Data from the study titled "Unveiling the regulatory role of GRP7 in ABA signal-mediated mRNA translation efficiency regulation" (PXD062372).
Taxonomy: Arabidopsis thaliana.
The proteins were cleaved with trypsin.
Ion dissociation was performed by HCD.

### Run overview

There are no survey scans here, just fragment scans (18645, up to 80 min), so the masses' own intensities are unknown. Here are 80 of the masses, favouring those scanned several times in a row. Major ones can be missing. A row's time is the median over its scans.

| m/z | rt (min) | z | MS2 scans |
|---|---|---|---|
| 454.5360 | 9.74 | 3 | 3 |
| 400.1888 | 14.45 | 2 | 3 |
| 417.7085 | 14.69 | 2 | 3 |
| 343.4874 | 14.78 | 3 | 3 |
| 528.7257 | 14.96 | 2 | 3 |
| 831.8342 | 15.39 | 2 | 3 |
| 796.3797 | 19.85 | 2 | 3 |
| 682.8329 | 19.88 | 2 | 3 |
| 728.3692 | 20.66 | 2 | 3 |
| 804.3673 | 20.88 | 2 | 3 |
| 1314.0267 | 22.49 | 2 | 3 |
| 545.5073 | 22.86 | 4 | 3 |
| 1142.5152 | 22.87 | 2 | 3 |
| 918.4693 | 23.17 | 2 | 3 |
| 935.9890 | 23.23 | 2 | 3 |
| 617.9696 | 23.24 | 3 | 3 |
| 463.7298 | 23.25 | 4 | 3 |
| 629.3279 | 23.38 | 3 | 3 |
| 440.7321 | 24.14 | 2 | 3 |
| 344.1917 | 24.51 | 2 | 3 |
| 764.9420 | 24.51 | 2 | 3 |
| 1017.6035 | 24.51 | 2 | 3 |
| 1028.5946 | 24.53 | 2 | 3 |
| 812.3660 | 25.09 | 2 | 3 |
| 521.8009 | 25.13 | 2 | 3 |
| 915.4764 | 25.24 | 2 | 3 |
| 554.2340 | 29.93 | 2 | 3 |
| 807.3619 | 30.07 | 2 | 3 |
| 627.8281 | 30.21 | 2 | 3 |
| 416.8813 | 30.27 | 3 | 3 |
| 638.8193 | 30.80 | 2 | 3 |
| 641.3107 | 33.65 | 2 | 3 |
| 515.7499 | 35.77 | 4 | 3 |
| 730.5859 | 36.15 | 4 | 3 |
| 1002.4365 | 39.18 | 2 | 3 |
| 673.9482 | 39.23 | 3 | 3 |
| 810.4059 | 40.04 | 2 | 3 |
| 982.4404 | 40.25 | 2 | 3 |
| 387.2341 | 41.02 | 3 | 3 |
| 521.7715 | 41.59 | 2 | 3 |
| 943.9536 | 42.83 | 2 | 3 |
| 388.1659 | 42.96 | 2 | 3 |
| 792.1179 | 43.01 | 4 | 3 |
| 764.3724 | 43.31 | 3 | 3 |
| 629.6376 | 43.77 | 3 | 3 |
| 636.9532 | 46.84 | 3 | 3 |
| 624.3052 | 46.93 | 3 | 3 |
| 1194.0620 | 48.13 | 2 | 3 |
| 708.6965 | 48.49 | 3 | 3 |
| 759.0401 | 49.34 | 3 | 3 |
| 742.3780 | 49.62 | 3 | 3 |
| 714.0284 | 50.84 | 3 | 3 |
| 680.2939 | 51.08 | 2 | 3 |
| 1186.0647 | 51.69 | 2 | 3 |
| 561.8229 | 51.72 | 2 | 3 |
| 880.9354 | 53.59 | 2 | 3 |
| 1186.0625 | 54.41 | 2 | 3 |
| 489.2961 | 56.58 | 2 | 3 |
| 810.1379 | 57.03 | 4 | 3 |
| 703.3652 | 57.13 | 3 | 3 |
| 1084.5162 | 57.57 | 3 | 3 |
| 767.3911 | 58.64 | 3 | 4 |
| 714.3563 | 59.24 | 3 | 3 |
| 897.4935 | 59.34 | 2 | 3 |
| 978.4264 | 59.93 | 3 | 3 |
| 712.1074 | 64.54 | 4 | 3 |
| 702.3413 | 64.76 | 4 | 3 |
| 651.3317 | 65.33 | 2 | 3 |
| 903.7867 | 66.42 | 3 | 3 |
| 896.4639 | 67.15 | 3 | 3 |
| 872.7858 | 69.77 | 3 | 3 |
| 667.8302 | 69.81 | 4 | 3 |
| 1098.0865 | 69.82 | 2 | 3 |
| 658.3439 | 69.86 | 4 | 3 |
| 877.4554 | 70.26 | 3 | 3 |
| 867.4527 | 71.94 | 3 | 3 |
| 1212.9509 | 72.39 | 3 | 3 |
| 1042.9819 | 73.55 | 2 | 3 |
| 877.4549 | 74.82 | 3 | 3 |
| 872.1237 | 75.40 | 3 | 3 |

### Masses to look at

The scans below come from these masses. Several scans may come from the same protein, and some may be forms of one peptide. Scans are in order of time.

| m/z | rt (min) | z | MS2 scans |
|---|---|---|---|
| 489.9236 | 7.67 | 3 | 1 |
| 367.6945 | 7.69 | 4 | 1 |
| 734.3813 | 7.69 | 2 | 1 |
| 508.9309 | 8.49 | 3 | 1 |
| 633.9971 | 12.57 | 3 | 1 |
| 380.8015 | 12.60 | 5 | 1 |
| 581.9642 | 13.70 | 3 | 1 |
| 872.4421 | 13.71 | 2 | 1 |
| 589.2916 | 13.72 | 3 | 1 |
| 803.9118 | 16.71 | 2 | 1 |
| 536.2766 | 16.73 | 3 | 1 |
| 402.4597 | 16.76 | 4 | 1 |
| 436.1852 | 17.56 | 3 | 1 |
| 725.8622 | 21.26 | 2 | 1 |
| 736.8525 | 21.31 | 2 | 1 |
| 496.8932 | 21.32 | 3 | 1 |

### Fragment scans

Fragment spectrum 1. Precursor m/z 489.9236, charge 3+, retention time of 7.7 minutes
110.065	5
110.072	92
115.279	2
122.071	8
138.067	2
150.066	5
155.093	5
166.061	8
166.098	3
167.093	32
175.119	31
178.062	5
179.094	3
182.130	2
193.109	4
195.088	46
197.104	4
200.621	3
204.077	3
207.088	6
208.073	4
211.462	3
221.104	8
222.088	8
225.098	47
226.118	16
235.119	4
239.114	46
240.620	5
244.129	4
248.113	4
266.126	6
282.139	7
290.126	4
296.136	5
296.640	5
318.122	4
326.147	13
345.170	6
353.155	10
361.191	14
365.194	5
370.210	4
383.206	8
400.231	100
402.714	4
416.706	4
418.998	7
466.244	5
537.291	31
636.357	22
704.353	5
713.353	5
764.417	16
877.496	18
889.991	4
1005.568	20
Peak identities: 110.072 -> immonium H, 175.119 -> y1, 197.104 -> internal HS-CO, 200.621 -> y3 2+, 207.088 -> internal HS-H2O, 221.104 -> b2-H2O, 225.098 -> internal HS, 226.118 -> internal PQ, 235.119 -> internal HP, 239.114 -> b2, 266.126 -> internal HQ, 296.136 -> b5 2+, 326.147 -> b3, 353.155 -> internal SHQ, 365.194 -> internal QVH, 370.210 -> internal QLQ, 383.206 -> y3-NH3, 400.231 -> y3, 416.706 -> b7 2+, 466.244 -> b8 2+, 537.291 -> y4, 636.357 -> y5, 704.353 -> b6, 764.417 -> y6, 877.496 -> y7, 1005.568 -> y8
Shortlist:
- THSHQLQVHPQR, 99%

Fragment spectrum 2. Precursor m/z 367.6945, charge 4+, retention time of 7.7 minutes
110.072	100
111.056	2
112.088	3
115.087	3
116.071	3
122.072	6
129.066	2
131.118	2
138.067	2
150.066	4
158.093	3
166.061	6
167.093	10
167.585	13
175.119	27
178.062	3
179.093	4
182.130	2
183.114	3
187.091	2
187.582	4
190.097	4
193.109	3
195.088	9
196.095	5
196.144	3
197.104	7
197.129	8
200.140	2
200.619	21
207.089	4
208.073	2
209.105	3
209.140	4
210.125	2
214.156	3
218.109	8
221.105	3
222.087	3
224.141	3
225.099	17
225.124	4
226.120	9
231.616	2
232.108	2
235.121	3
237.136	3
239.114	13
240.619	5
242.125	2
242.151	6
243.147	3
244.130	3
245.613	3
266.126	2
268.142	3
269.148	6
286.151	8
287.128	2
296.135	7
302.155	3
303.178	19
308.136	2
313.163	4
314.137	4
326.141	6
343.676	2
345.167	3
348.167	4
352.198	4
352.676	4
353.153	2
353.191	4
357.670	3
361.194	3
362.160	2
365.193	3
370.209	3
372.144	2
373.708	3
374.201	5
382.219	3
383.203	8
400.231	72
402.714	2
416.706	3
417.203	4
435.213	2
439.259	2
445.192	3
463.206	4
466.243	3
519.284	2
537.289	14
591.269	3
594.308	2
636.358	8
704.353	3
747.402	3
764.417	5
The same neutral mass as scan 1, at another charge and at about the same time. The peaks in common include scan 1's b7 2+, b8 2+, y1, y3, y3 2+, y4, y5 and y6.
Peak identities: 110.072 -> immonium H, 111.056 -> b2-H2O 2+, 112.088 -> immonium R-NH3, 158.093 -> y1-NH3, 175.119 -> y1, 197.104 -> internal HS-CO, 200.619 -> y3 2+, 207.089 -> internal HS-H2O, 209.140 -> internal VH-CO, 214.156 -> internal QL-CO, 221.105 -> b2-H2O, 225.099 -> internal HS, 226.120 -> internal PQ, 232.108 -> b4 2+, 235.121 -> internal HP, 237.136 -> internal VH, 239.114 -> b2, 242.151 -> internal QL, 266.126 -> internal HQ, 269.148 -> y4 2+, 286.151 -> y2-NH3, 287.128 -> b5-H2O 2+, 296.135 -> b5 2+, 303.178 -> y2, 308.136 -> b3-H2O, 343.676 -> b6-H2O 2+, 352.676 -> b6 2+, 362.160 -> internal HSH, 365.193 -> internal QVH, 370.209 -> internal QLQ, 374.201 -> y6-NH3 2+, 382.219 -> y3-H2O, 383.203 -> y3-NH3, 400.231 -> y3, 416.706 -> b7 2+, 435.213 -> a4, 439.259 -> y7 2+, 445.192 -> b4-H2O, 463.206 -> b4, 466.243 -> b8 2+, 537.289 -> y4, 591.269 -> b5, 636.358 -> y5, 704.353 -> b6, 764.417 -> y6
Shortlist:
- THSHQLQVHPQR, 99%

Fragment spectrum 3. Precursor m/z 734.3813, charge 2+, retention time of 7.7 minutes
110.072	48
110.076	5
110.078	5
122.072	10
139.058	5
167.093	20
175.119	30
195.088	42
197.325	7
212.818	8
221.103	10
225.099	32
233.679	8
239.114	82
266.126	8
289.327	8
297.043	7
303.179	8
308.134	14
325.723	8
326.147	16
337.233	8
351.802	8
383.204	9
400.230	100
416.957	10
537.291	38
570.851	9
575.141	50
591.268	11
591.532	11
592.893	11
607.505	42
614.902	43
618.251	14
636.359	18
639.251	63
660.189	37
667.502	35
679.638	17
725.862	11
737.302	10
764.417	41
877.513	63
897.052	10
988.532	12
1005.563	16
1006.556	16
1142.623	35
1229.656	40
The same neutral mass as scan 2, in a different charge state and at about the same time. The peaks in common include scan 2's b2, b5, y1, y2, y3, y4, y5 and y6.
Peak identities: 110.072 -> immonium H, 175.119 -> y1, 221.103 -> b2-H2O, 225.099 -> internal HS, 239.114 -> b2, 266.126 -> internal HQ, 303.179 -> y2, 308.134 -> b3-H2O, 326.147 -> b3, 383.204 -> y3-NH3, 400.230 -> y3, 537.291 -> y4, 591.268 -> b5, 636.359 -> y5, 725.862 -> precursor-NH3 2+, 764.417 -> y6, 877.513 -> y7, 988.532 -> y8-NH3, 1005.563 -> y8, 1142.623 -> y9, 1229.656 -> y10
Shortlist:
- THSHQLQVHPQR, 99%

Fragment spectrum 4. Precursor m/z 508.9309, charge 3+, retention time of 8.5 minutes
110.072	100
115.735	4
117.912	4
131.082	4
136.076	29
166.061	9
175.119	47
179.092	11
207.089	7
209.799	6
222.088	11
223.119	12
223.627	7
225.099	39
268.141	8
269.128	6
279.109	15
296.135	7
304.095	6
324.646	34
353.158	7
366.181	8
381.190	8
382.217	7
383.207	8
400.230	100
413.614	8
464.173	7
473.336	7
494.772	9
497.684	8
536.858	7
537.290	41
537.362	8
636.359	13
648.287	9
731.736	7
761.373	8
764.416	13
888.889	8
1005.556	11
Compared with scan 1, the neutral mass is about 57.02 Da heavier. Shared peaks include scan 1's y1, y3, y4, y5, y6 and y8. Shifted by that mass, divided by the ion's charge: scan 1's b2 to 296.135, b5 2+ to 324.646, b6 to 761.373.
Peak identities: 110.072 -> immonium H, 175.119 -> y1, 207.089 -> internal SH-H2O, 225.099 -> internal SH, 268.141 -> a2, 296.135 -> b2, 324.646 -> b5 2+, 353.158 -> internal SHQ, 381.190 -> b6 2+, 382.217 -> y3-H2O, 383.207 -> y3-NH3, 400.230 -> y3, 494.772 -> y8-NH3 2+, 537.290 -> y4, 636.359 -> y5, 648.287 -> b5, 761.373 -> b6, 764.416 -> y6, 1005.556 -> y8
Shortlist:
- TH[+57.0215]SHQLQVHPQR, 65%
- [+57.0215]-THSHQLQVHPQR, 5%
These differ only in where the modification sits.

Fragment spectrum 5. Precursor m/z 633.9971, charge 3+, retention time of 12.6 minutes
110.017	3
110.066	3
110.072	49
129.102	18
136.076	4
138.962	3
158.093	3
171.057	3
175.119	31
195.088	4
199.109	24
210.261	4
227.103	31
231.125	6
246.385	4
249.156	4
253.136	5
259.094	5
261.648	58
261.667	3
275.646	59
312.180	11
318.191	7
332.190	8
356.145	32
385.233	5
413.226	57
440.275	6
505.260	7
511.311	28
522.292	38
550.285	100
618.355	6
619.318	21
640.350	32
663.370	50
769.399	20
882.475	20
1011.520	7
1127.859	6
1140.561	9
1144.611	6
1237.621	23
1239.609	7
Peak identities: 110.072 -> immonium H, 158.093 -> y1-NH3, 175.119 -> y1, 199.109 -> internal PE-CO, 227.103 -> internal PE, 259.094 -> internal EE, 275.646 -> b5 2+, 312.180 -> y2, 332.190 -> b6 2+, 356.145 -> internal PEE, 385.233 -> a4, 413.226 -> b4, 440.275 -> y3, 511.311 -> y4, 522.292 -> a5, 550.285 -> b5, 619.318 -> y10 2+, 640.350 -> y5, 663.370 -> b6, 769.399 -> y6, 882.475 -> y7, 1011.520 -> y8, 1140.561 -> y9, 1237.621 -> y10
Shortlist:
- RAGQHIPEELEEAKHR, 99%

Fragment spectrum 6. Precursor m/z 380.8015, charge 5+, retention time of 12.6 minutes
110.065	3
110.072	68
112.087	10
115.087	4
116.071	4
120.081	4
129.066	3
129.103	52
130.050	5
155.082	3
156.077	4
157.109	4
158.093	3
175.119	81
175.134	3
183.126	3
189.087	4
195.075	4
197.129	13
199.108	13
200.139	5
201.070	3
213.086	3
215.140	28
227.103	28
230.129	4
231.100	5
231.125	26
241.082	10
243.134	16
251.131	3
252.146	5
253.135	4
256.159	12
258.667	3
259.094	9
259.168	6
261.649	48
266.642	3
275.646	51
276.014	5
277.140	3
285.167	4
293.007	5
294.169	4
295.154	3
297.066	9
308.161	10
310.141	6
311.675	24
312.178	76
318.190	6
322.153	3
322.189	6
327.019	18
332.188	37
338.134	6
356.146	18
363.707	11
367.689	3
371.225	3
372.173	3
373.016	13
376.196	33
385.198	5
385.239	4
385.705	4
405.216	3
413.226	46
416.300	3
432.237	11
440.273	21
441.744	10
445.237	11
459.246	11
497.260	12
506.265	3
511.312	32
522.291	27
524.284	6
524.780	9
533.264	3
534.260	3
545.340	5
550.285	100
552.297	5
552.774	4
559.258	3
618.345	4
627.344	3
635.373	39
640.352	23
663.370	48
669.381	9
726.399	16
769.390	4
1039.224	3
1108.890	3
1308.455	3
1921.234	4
The same neutral mass as scan 5, at another charge and at about the same time. Recurring here: scan 5's b6, b6 2+, y1, y2, y3, y4, y5 and y6.
Peak identities: 110.072 -> immonium H, 112.087 -> immonium R-NH3, 129.066 -> internal AG, 157.109 -> y1-H2O, 158.093 -> y1-NH3, 175.119 -> y1, 199.108 -> internal PE-CO, 200.139 -> internal AK, 215.140 -> internal EL-CO, 227.103 -> internal PE, 231.100 -> internal EE-CO, 241.082 -> internal EE-H2O, 243.134 -> internal EL, 256.159 -> y4 2+, 259.094 -> internal EE, 266.642 -> b5-H2O 2+, 275.646 -> b5 2+, 285.167 -> b3, 294.169 -> y2-H2O, 295.154 -> y2-NH3, 311.675 -> y5-H2O 2+, 312.178 -> y2, 332.188 -> b6 2+, 338.134 -> internal PEE-H2O, 356.146 -> internal PEE, 376.196 -> y6-H2O 2+, 385.198 -> y6 2+, 413.226 -> b4, 440.273 -> y3, 441.744 -> y7 2+, 445.237 -> b8 2+, 497.260 -> y8-H2O 2+, 506.265 -> y8 2+, 511.312 -> y4, 522.291 -> a5, 550.285 -> b5, 635.373 -> a6, 640.352 -> y5, 663.370 -> b6, 769.390 -> y6
Shortlist:
- RAGQHIPEELEEAKHR, 99%

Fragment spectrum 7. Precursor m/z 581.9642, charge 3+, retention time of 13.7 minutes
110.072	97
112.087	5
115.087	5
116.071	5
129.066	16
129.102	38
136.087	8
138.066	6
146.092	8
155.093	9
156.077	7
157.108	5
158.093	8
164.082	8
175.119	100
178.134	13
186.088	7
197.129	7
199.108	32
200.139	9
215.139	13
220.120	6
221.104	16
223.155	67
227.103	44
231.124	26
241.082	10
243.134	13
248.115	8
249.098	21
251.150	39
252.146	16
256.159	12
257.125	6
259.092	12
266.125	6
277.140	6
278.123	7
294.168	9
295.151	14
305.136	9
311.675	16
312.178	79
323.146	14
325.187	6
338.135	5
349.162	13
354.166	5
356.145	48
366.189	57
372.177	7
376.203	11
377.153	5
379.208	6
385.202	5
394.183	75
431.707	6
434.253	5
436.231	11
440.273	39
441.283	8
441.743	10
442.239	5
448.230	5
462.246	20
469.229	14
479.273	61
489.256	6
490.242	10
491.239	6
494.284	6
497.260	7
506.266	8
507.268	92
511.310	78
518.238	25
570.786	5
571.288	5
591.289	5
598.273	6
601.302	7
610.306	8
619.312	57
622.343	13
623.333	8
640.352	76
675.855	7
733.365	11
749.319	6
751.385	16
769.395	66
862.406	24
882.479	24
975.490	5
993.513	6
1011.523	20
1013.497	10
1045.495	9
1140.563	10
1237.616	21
Relative to scan 5, the neutral mass is about 156.10 Da lighter. Shared peaks include that scan's y4, y5, y6, y7, y8, y9, y10 and y10 2+. Shifted by that mass: that scan's b4 to 257.125 (b3 here), b5 to 394.183 (b4 here), b6 to 507.268 (b5 here).
Peak identities: 110.072 -> immonium H, 112.087 -> immonium R-NH3, 129.066 -> b2, 157.108 -> y1-H2O, 158.093 -> y1-NH3, 175.119 -> y1, 186.088 -> internal GQ, 199.108 -> internal PE-CO, 200.139 -> internal AK, 215.139 -> internal EL-CO, 223.155 -> internal HI-CO, 227.103 -> internal PE, 241.082 -> internal EE-H2O, 243.134 -> internal EL, 251.150 -> internal HI, 256.159 -> y4 2+, 257.125 -> b3, 259.092 -> internal EE, 266.125 -> internal QH, 294.168 -> y2-H2O, 295.151 -> y2-NH3, 311.675 -> y5-H2O 2+, 312.178 -> y2, 323.146 -> internal GQH, 338.135 -> internal PEE-H2O, 354.166 -> internal EEL-H2O, 356.145 -> internal PEE, 366.189 -> a4, 372.177 -> internal EEL, 377.153 -> b4-NH3, 379.208 -> internal QHI, 385.202 -> y6 2+, 394.183 -> b4, 431.707 -> b8 2+, 436.231 -> internal GQHI, 440.273 -> y3, 441.743 -> y7 2+, 469.229 -> internal IPEE, 479.273 -> a5, 489.256 -> b5-H2O, 490.242 -> b5-NH3, 494.284 -> y4-NH3, 497.260 -> y8-H2O 2+, 506.266 -> y8 2+, 507.268 -> b5, 511.310 -> y4, 570.786 -> y9 2+, 571.288 -> y9 2+ isotope, 598.273 -> internal PEELE, 610.306 -> y10-H2O 2+, 619.312 -> y10 2+, 622.343 -> y5-H2O, 640.352 -> y5, 675.855 -> y11 2+, 733.365 -> b7, 751.385 -> y6-H2O, 769.395 -> y6, 862.406 -> b8, 882.479 -> y7, 975.490 -> b9, 993.513 -> y8-H2O, 1011.523 -> y8, 1140.563 -> y9, 1237.616 -> y10
Shortlist:
- AGQHIPEELEEAKHR, 99%

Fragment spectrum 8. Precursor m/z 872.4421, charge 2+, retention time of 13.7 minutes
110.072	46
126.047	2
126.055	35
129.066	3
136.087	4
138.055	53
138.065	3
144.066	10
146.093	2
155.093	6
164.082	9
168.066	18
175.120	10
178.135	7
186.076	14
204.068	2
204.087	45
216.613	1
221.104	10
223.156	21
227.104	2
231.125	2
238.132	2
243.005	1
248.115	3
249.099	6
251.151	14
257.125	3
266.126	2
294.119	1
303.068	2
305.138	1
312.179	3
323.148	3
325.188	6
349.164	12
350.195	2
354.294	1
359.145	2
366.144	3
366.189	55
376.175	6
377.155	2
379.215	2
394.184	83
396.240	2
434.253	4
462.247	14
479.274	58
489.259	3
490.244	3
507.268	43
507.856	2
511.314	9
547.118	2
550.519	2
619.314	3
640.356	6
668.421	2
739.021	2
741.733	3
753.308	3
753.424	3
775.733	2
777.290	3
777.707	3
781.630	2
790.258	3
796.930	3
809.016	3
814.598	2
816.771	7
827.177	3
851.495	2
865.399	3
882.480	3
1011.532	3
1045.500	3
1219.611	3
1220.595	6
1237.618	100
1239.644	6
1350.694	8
The same neutral mass as scan 7, in a different charge state and at about the same time. Recurring here: scan 7's y1, y2, y4, y5, y7, y8, y10 and y10 2+.
Peak identities: 110.072 -> immonium H, 129.066 -> b2, 175.120 -> y1, 223.156 -> internal HI-CO, 227.104 -> internal PE, 238.132 -> internal QH-CO, 251.151 -> internal HI, 257.125 -> b3, 266.126 -> internal QH, 312.179 -> y2, 323.148 -> internal GQH, 366.189 -> a4, 376.175 -> b4-H2O, 377.155 -> b4-NH3, 394.184 -> b4, 479.274 -> a5, 489.259 -> b5-H2O, 490.244 -> b5-NH3, 507.268 -> b5, 511.314 -> y4, 619.314 -> y10 2+, 640.356 -> y5, 882.480 -> y7, 1011.532 -> y8, 1219.611 -> y10-H2O, 1220.595 -> y10-NH3, 1237.618 -> y10, 1350.694 -> y11
Shortlist:
- AGQHIPEELEEAKHR, 99%

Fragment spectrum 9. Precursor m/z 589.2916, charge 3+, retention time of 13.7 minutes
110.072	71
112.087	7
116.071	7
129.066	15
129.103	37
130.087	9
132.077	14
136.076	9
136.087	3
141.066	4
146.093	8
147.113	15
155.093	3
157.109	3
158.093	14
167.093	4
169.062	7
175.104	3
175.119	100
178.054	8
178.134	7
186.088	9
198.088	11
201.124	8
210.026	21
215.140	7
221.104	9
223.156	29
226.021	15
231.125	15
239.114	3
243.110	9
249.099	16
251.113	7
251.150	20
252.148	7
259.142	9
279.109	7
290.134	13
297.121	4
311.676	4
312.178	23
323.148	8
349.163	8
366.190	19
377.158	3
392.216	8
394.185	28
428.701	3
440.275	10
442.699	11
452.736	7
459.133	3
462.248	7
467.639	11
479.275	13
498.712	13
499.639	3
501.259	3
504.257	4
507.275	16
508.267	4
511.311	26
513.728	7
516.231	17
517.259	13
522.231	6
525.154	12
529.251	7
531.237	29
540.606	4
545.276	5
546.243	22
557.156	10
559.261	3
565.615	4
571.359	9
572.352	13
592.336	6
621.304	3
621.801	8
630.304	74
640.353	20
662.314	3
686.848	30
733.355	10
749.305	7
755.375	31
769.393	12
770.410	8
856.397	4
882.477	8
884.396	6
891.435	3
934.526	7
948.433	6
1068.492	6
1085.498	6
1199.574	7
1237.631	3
Relative to scan 7, the neutral mass is about 21.98 Da heavier. Recurring here: that scan's b7, y1, y2, y3, y4, y5, y6 and y7. Moved by the same mass, divided by the ion's charge: that scan's b8 to 884.396, b8 2+ to 442.699, y8 2+ to 517.259, y10 2+ to 630.304, y11 2+ to 686.848.
Peak identities: 110.072 -> immonium H, 112.087 -> immonium R-NH3, 129.066 -> b2, 157.109 -> y1-H2O, 158.093 -> y1-NH3, 175.119 -> y1, 186.088 -> internal GQ, 223.156 -> internal HI-CO, 239.114 -> b3-H2O, 251.150 -> internal HI, 311.676 -> y5-H2O 2+, 312.178 -> y2, 323.148 -> internal GQH, 366.190 -> a4, 377.158 -> b4-NH3, 394.185 -> b4, 440.275 -> y3, 442.699 -> b8 2+, 479.275 -> a5, 507.275 -> b5, 511.311 -> y4, 517.259 -> y8 2+, 565.615 -> y14 3+, 621.304 -> y10-H2O 2+, 630.304 -> y10 2+, 640.353 -> y5, 686.848 -> y11 2+, 733.355 -> b7, 755.375 -> y12 2+, 769.393 -> y6, 856.397 -> a8, 882.477 -> y7, 884.396 -> b8
Shortlist:
- AGQHIPEELEEAKHR, carrying a sodium ion in place of a proton (+21.982 Da) at an undetermined site, 90%

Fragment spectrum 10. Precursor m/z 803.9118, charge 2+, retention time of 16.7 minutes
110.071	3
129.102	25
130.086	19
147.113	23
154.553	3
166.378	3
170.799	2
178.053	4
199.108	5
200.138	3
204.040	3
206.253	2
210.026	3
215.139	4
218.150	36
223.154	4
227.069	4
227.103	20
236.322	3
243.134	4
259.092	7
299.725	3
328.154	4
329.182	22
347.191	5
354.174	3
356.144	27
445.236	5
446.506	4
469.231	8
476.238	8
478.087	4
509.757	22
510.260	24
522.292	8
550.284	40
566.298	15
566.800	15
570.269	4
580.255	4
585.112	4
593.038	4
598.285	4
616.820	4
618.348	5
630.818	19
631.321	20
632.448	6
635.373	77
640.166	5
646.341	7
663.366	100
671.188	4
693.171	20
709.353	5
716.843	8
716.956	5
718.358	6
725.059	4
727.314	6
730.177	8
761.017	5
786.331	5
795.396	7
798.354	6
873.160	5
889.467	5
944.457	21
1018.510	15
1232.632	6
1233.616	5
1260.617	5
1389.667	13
Compared with scan 5, this peptide measures about 293.16 Da lighter. The peaks in common include that scan's b5 and b6. Shifted by that mass: scan 5's y3 to 147.113 (y1 here), y4 to 218.150 (y2 here), y5 to 347.191 (y3 here), y6 to 476.238 (y4 here), y8 to 718.358 (y6 here).
Peak identities: 110.071 -> immonium H, 129.102 -> y1-H2O, 130.086 -> y1-NH3, 147.113 -> y1, 199.108 -> internal PE-CO, 200.138 -> y2-H2O, 215.139 -> internal EL-CO, 218.150 -> y2, 227.103 -> internal PE, 243.134 -> internal EL, 259.092 -> internal EE, 329.182 -> y3-H2O, 347.191 -> y3, 356.144 -> internal PEE, 445.236 -> b8 2+, 469.231 -> internal IPEE, 476.238 -> y4, 509.757 -> b9 2+, 510.260 -> b9 2+ isotope, 522.292 -> a5, 550.284 -> b5, 566.298 -> b10 2+, 566.800 -> b10 2+ isotope, 630.818 -> b11 2+, 631.321 -> b11 2+ isotope, 635.373 -> a6, 646.341 -> b6-NH3, 663.366 -> b6, 718.358 -> y6, 727.314 -> internal PEELEE, 795.396 -> precursor-NH3 2+, 889.467 -> b8, 944.457 -> y8, 1018.510 -> b9, 1232.632 -> a11, 1260.617 -> b11, 1389.667 -> b12
Shortlist:
- RAGQHIPEELEEAK, 99%

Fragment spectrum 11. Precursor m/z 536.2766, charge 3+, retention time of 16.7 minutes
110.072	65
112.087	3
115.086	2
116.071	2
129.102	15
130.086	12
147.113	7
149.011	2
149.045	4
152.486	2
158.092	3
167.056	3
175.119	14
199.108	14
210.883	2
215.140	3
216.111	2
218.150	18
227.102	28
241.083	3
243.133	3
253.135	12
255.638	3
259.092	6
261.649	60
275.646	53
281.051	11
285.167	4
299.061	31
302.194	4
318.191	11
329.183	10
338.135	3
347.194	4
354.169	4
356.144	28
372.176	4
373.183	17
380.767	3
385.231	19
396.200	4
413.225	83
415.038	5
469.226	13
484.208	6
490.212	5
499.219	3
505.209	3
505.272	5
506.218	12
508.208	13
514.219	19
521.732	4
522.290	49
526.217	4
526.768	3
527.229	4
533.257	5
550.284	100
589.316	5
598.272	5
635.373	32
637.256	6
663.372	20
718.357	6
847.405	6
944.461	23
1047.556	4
The same neutral mass as scan 10, in a different charge state and at about the same time. Recurring here: scan 10's b5, b6, y1, y2, y3, y6 and y8.
Peak identities: 110.072 -> immonium H, 112.087 -> immonium R-NH3, 129.102 -> y1-H2O, 130.086 -> y1-NH3, 147.113 -> y1, 199.108 -> internal PE-CO, 215.140 -> internal EL-CO, 218.150 -> y2, 227.102 -> internal PE, 241.083 -> internal EE-H2O, 243.133 -> internal EL, 259.092 -> internal EE, 275.646 -> b5 2+, 285.167 -> b3, 329.183 -> y3-H2O, 338.135 -> internal PEE-H2O, 347.194 -> y3, 354.169 -> internal EEL-H2O, 356.144 -> internal PEE, 372.176 -> internal EEL, 385.231 -> a4, 396.200 -> b4-NH3, 413.225 -> b4, 469.226 -> internal IPEE, 522.290 -> a5, 533.257 -> b5-NH3, 550.284 -> b5, 589.316 -> y5, 598.272 -> internal PEELE, 635.373 -> a6, 663.372 -> b6, 718.357 -> y6, 847.405 -> y7, 944.461 -> y8
Shortlist:
- RAGQHIPEELEEAK, 99%

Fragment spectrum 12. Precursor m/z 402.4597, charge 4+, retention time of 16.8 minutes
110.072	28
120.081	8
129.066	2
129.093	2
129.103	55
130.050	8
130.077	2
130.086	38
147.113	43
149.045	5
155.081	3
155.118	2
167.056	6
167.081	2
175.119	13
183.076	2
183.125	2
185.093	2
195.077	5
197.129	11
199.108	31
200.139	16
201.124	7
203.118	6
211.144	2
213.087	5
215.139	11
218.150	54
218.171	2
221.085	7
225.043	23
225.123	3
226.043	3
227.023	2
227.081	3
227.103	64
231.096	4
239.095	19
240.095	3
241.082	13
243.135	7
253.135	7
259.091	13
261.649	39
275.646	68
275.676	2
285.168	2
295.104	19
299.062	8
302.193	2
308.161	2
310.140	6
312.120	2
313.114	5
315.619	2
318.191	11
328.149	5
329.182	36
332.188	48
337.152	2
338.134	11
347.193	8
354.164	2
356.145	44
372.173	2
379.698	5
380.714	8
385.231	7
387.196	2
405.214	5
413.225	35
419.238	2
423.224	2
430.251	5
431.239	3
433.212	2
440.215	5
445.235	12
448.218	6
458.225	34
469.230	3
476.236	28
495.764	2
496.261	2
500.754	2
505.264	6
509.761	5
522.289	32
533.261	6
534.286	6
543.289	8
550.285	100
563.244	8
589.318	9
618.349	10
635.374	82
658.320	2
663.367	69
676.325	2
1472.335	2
The same neutral mass as scan 10, at another charge and at about the same time. Recurring here: that scan's b5, b6, b8 2+, b9 2+, y1, y2, y3 and y4.
Peak identities: 110.072 -> immonium H, 129.066 -> internal AG, 129.103 -> y1-H2O, 130.086 -> y1-NH3, 147.113 -> y1, 199.108 -> internal PE-CO, 200.139 -> y2-H2O, 201.124 -> y2-NH3, 211.144 -> internal IP, 215.139 -> internal EL-CO, 218.150 -> y2, 225.123 -> internal EL-H2O, 227.103 -> internal PE, 231.096 -> internal EE-CO, 241.082 -> internal EE-H2O, 243.135 -> internal EL, 259.091 -> internal EE, 275.646 -> b5 2+, 285.168 -> b3, 329.182 -> y3-H2O, 332.188 -> b6 2+, 338.134 -> internal PEE-H2O, 347.193 -> y3, 356.145 -> internal PEE, 380.714 -> b7 2+, 385.231 -> a4, 413.225 -> b4, 445.235 -> b8 2+, 458.225 -> y4-H2O, 469.230 -> internal IPEE, 476.236 -> y4, 500.754 -> b9-H2O 2+, 509.761 -> b9 2+, 522.289 -> a5, 533.261 -> b5-NH3, 550.285 -> b5, 589.318 -> y5, 635.374 -> a6, 663.367 -> b6
Shortlist:
- RAGQHIPEELEEAK, 99%

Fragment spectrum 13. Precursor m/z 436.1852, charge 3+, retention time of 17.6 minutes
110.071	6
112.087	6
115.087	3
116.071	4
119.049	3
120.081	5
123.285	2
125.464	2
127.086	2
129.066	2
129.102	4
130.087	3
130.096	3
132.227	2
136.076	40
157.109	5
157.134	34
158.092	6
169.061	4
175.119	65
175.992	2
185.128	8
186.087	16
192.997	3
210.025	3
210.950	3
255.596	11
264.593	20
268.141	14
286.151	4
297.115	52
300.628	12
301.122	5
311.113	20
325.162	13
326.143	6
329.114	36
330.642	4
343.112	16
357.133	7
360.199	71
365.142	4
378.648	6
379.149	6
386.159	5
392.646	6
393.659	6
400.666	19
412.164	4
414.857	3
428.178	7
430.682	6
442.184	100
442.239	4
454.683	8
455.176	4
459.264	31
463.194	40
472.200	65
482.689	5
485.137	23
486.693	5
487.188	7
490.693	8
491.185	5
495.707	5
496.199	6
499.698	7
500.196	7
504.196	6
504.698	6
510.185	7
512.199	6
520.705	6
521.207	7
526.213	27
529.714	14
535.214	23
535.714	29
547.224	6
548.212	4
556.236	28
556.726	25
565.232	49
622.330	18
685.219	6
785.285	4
Peak identities: 112.087 -> immonium R-NH3, 136.076 -> immonium Y, 157.109 -> y1-H2O, 157.134 -> a2, 158.092 -> y1-NH3, 175.119 -> y1, 185.128 -> b2, 286.151 -> y2-NH3, 360.199 -> y3, 386.159 -> y6-H2O 2+, 430.682 -> y7 2+, 442.239 -> y4-NH3, 459.264 -> y4, 472.200 -> y8-CH4SO 2+, 504.196 -> y8 2+, 504.698 -> y8 2+ isotope, 622.330 -> y5, 685.219 -> b6
Shortlist:
- LADM[+15.9949]AEYVGQR with a calcium ion in place of two protons (+37.947 Da) (unlocalised), 90%

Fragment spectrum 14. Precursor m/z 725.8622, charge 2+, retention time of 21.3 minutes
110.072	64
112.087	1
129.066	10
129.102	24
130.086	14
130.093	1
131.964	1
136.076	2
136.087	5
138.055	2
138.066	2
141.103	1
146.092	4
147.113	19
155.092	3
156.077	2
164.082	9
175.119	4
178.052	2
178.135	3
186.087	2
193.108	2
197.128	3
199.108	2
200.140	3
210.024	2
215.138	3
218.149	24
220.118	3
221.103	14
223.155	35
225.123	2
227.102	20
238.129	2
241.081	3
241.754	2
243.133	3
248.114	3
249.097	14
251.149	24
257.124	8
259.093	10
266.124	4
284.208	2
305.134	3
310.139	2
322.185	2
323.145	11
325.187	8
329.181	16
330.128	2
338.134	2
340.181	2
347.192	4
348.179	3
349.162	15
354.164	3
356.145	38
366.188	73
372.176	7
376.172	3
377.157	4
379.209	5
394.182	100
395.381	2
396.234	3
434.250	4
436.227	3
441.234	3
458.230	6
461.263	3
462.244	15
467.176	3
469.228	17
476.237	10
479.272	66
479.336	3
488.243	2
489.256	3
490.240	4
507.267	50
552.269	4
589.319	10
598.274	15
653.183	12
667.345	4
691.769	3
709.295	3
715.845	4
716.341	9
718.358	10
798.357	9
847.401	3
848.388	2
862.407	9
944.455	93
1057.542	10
Compared with scan 11, this peptide measures about 156.10 Da lighter. The peaks in common include that scan's y1, y2, y3, y5, y6, y7 and y8. Moved by the same mass: that scan's b3 to 129.066 (b2 here), b4 to 257.124 (b3 here), b5 to 394.182 (b4 here), b6 to 507.267 (b5 here).
Peak identities: 110.072 -> immonium H, 129.066 -> b2, 129.102 -> y1-H2O, 130.086 -> y1-NH3, 147.113 -> y1, 186.087 -> internal GQ, 199.108 -> internal PE-CO, 200.140 -> y2-H2O, 215.138 -> internal EL-CO, 218.149 -> y2, 223.155 -> internal HI-CO, 225.123 -> internal EL-H2O, 227.102 -> internal PE, 238.129 -> internal QH-CO, 241.081 -> internal EE-H2O, 243.133 -> internal EL, 251.149 -> internal HI, 257.124 -> b3, 259.093 -> internal EE, 266.124 -> internal QH, 323.145 -> internal GQH, 329.181 -> y3-H2O, 330.128 -> internal EEA, 338.134 -> internal PEE-H2O, 347.192 -> y3, 354.164 -> internal EEL-H2O, 356.145 -> internal PEE, 366.188 -> a4, 372.176 -> internal EEL, 376.172 -> b4-H2O, 377.157 -> b4-NH3, 379.209 -> internal QHI, 394.182 -> b4, 436.227 -> internal GQHI, 469.228 -> internal IPEE, 476.237 -> y4, 479.272 -> a5, 488.243 -> b9 2+, 489.256 -> b5-H2O, 490.240 -> b5-NH3, 507.267 -> b5, 589.319 -> y5, 598.274 -> internal PEELE, 716.341 -> b7-NH3, 718.358 -> y6, 847.401 -> y7, 862.407 -> b8, 944.455 -> y8, 1057.542 -> y9
Shortlist:
- AGQHIPEELEEAK, 99%

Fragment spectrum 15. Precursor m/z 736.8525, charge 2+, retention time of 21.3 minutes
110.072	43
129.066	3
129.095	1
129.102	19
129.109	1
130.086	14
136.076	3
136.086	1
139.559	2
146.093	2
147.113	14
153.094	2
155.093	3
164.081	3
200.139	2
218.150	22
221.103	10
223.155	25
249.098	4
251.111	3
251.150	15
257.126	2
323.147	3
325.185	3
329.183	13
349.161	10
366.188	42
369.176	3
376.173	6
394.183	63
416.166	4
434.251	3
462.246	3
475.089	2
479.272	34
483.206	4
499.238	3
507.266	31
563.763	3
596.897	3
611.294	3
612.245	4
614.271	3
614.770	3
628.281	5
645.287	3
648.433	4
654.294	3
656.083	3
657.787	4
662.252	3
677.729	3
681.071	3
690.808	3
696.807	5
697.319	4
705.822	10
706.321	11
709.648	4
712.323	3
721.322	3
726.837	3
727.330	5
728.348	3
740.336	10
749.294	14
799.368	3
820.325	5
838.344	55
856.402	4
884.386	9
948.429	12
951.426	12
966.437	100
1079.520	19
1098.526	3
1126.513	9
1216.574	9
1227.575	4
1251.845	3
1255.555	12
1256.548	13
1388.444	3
Peak identities: none made
Shortlist: unknown

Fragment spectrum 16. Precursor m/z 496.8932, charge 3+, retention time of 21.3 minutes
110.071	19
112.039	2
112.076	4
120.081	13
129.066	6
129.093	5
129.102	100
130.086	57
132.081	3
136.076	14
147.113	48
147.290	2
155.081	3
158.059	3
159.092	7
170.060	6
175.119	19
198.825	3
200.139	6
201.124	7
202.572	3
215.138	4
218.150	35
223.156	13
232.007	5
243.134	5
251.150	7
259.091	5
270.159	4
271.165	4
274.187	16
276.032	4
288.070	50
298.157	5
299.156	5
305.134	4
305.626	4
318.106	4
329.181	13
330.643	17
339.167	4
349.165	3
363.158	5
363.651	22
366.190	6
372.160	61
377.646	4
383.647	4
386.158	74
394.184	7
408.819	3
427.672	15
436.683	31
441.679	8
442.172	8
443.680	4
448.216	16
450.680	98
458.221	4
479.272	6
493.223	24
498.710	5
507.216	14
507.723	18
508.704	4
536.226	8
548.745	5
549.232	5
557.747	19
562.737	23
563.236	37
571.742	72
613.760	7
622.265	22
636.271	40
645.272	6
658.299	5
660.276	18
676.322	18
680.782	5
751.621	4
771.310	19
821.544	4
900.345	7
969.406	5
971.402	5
Compared with scan 14, the neutral mass is about 37.95 Da heavier. The peaks in common include scan 14's b2, b4, y1 and y2. Shifted by that mass, divided by the ion's charge: scan 14's b8 to 900.345, b9 2+ to 507.216.
Peak identities: 110.071 -> immonium H, 129.066 -> b2, 129.102 -> y1-H2O, 130.086 -> y1-NH3, 147.113 -> y1, 200.139 -> y2-H2O, 201.124 -> y2-NH3, 215.138 -> internal EL-CO, 218.150 -> y2, 223.156 -> internal HI-CO, 243.134 -> internal EL, 251.150 -> internal HI, 259.091 -> internal EE, 329.181 -> y3-H2O, 366.190 -> a4, 377.646 -> b7-NH3 2+, 386.158 -> b7 2+, 394.184 -> b4, 441.679 -> b8-H2O 2+, 442.172 -> b8-NH3 2+, 450.680 -> b8 2+, 458.221 -> y4-H2O, 498.710 -> b9-NH3 2+, 507.216 -> b9 2+, 562.737 -> b10-H2O 2+, 563.236 -> b10-NH3 2+, 571.742 -> b10 2+, 636.271 -> b11 2+, 771.310 -> b7, 900.345 -> b8
Shortlist:
- AGQHIPEELEEAK + a calcium ion in place of two protons (+37.947 Da) (site open), 90%

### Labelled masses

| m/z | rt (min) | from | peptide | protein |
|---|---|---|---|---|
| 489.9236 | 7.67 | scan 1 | THSHQLQVHPQR | At3g01570 |
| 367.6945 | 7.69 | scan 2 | THSHQLQVHPQR | At3g01570 |
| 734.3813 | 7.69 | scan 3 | THSHQLQVHPQR | At3g01570 |
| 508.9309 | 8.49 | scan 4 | TH[+57.0215]SHQLQVHPQR (uncertain) | At3g01570, if the peptide is right |
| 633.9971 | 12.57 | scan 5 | RAGQHIPEELEEAKHR | At3g01570 |
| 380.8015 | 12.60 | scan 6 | RAGQHIPEELEEAKHR | At3g01570 |
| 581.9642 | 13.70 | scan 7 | AGQHIPEELEEAKHR | At3g01570 |
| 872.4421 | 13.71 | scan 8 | AGQHIPEELEEAKHR | At3g01570 |
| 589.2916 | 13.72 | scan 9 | AGQHIPEELEEAKHR with a sodium ion in place of a proton (+21.982 Da) (unlocalised) | At3g01570 |
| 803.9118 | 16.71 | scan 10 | RAGQHIPEELEEAK | At3g01570 |
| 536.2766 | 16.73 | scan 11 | RAGQHIPEELEEAK | At3g01570 |
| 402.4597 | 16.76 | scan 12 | RAGQHIPEELEEAK | At3g01570 |
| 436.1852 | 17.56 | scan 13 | LADM[+15.9949]AEYVGQR + a calcium ion in place of two protons (+37.947 Da) (site open) | At3g01570 |
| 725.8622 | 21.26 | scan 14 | AGQHIPEELEEAK | At3g01570 |
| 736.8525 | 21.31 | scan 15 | unassigned | - |
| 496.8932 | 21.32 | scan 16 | AGQHIPEELEEAK + a calcium ion in place of two protons (+37.947 Da) (site open) | At3g01570 |

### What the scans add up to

- Scans 1, 2, 3, 5, 6, 7, 8, 9, 10, 11, 12, 13, 14 and 16: 6 peptides of Oleosin 5 (At3g01570, Q9SS98). These scans cover residues 6-17 and 116-142 of its 183 residues. Scan 4 may belong here too.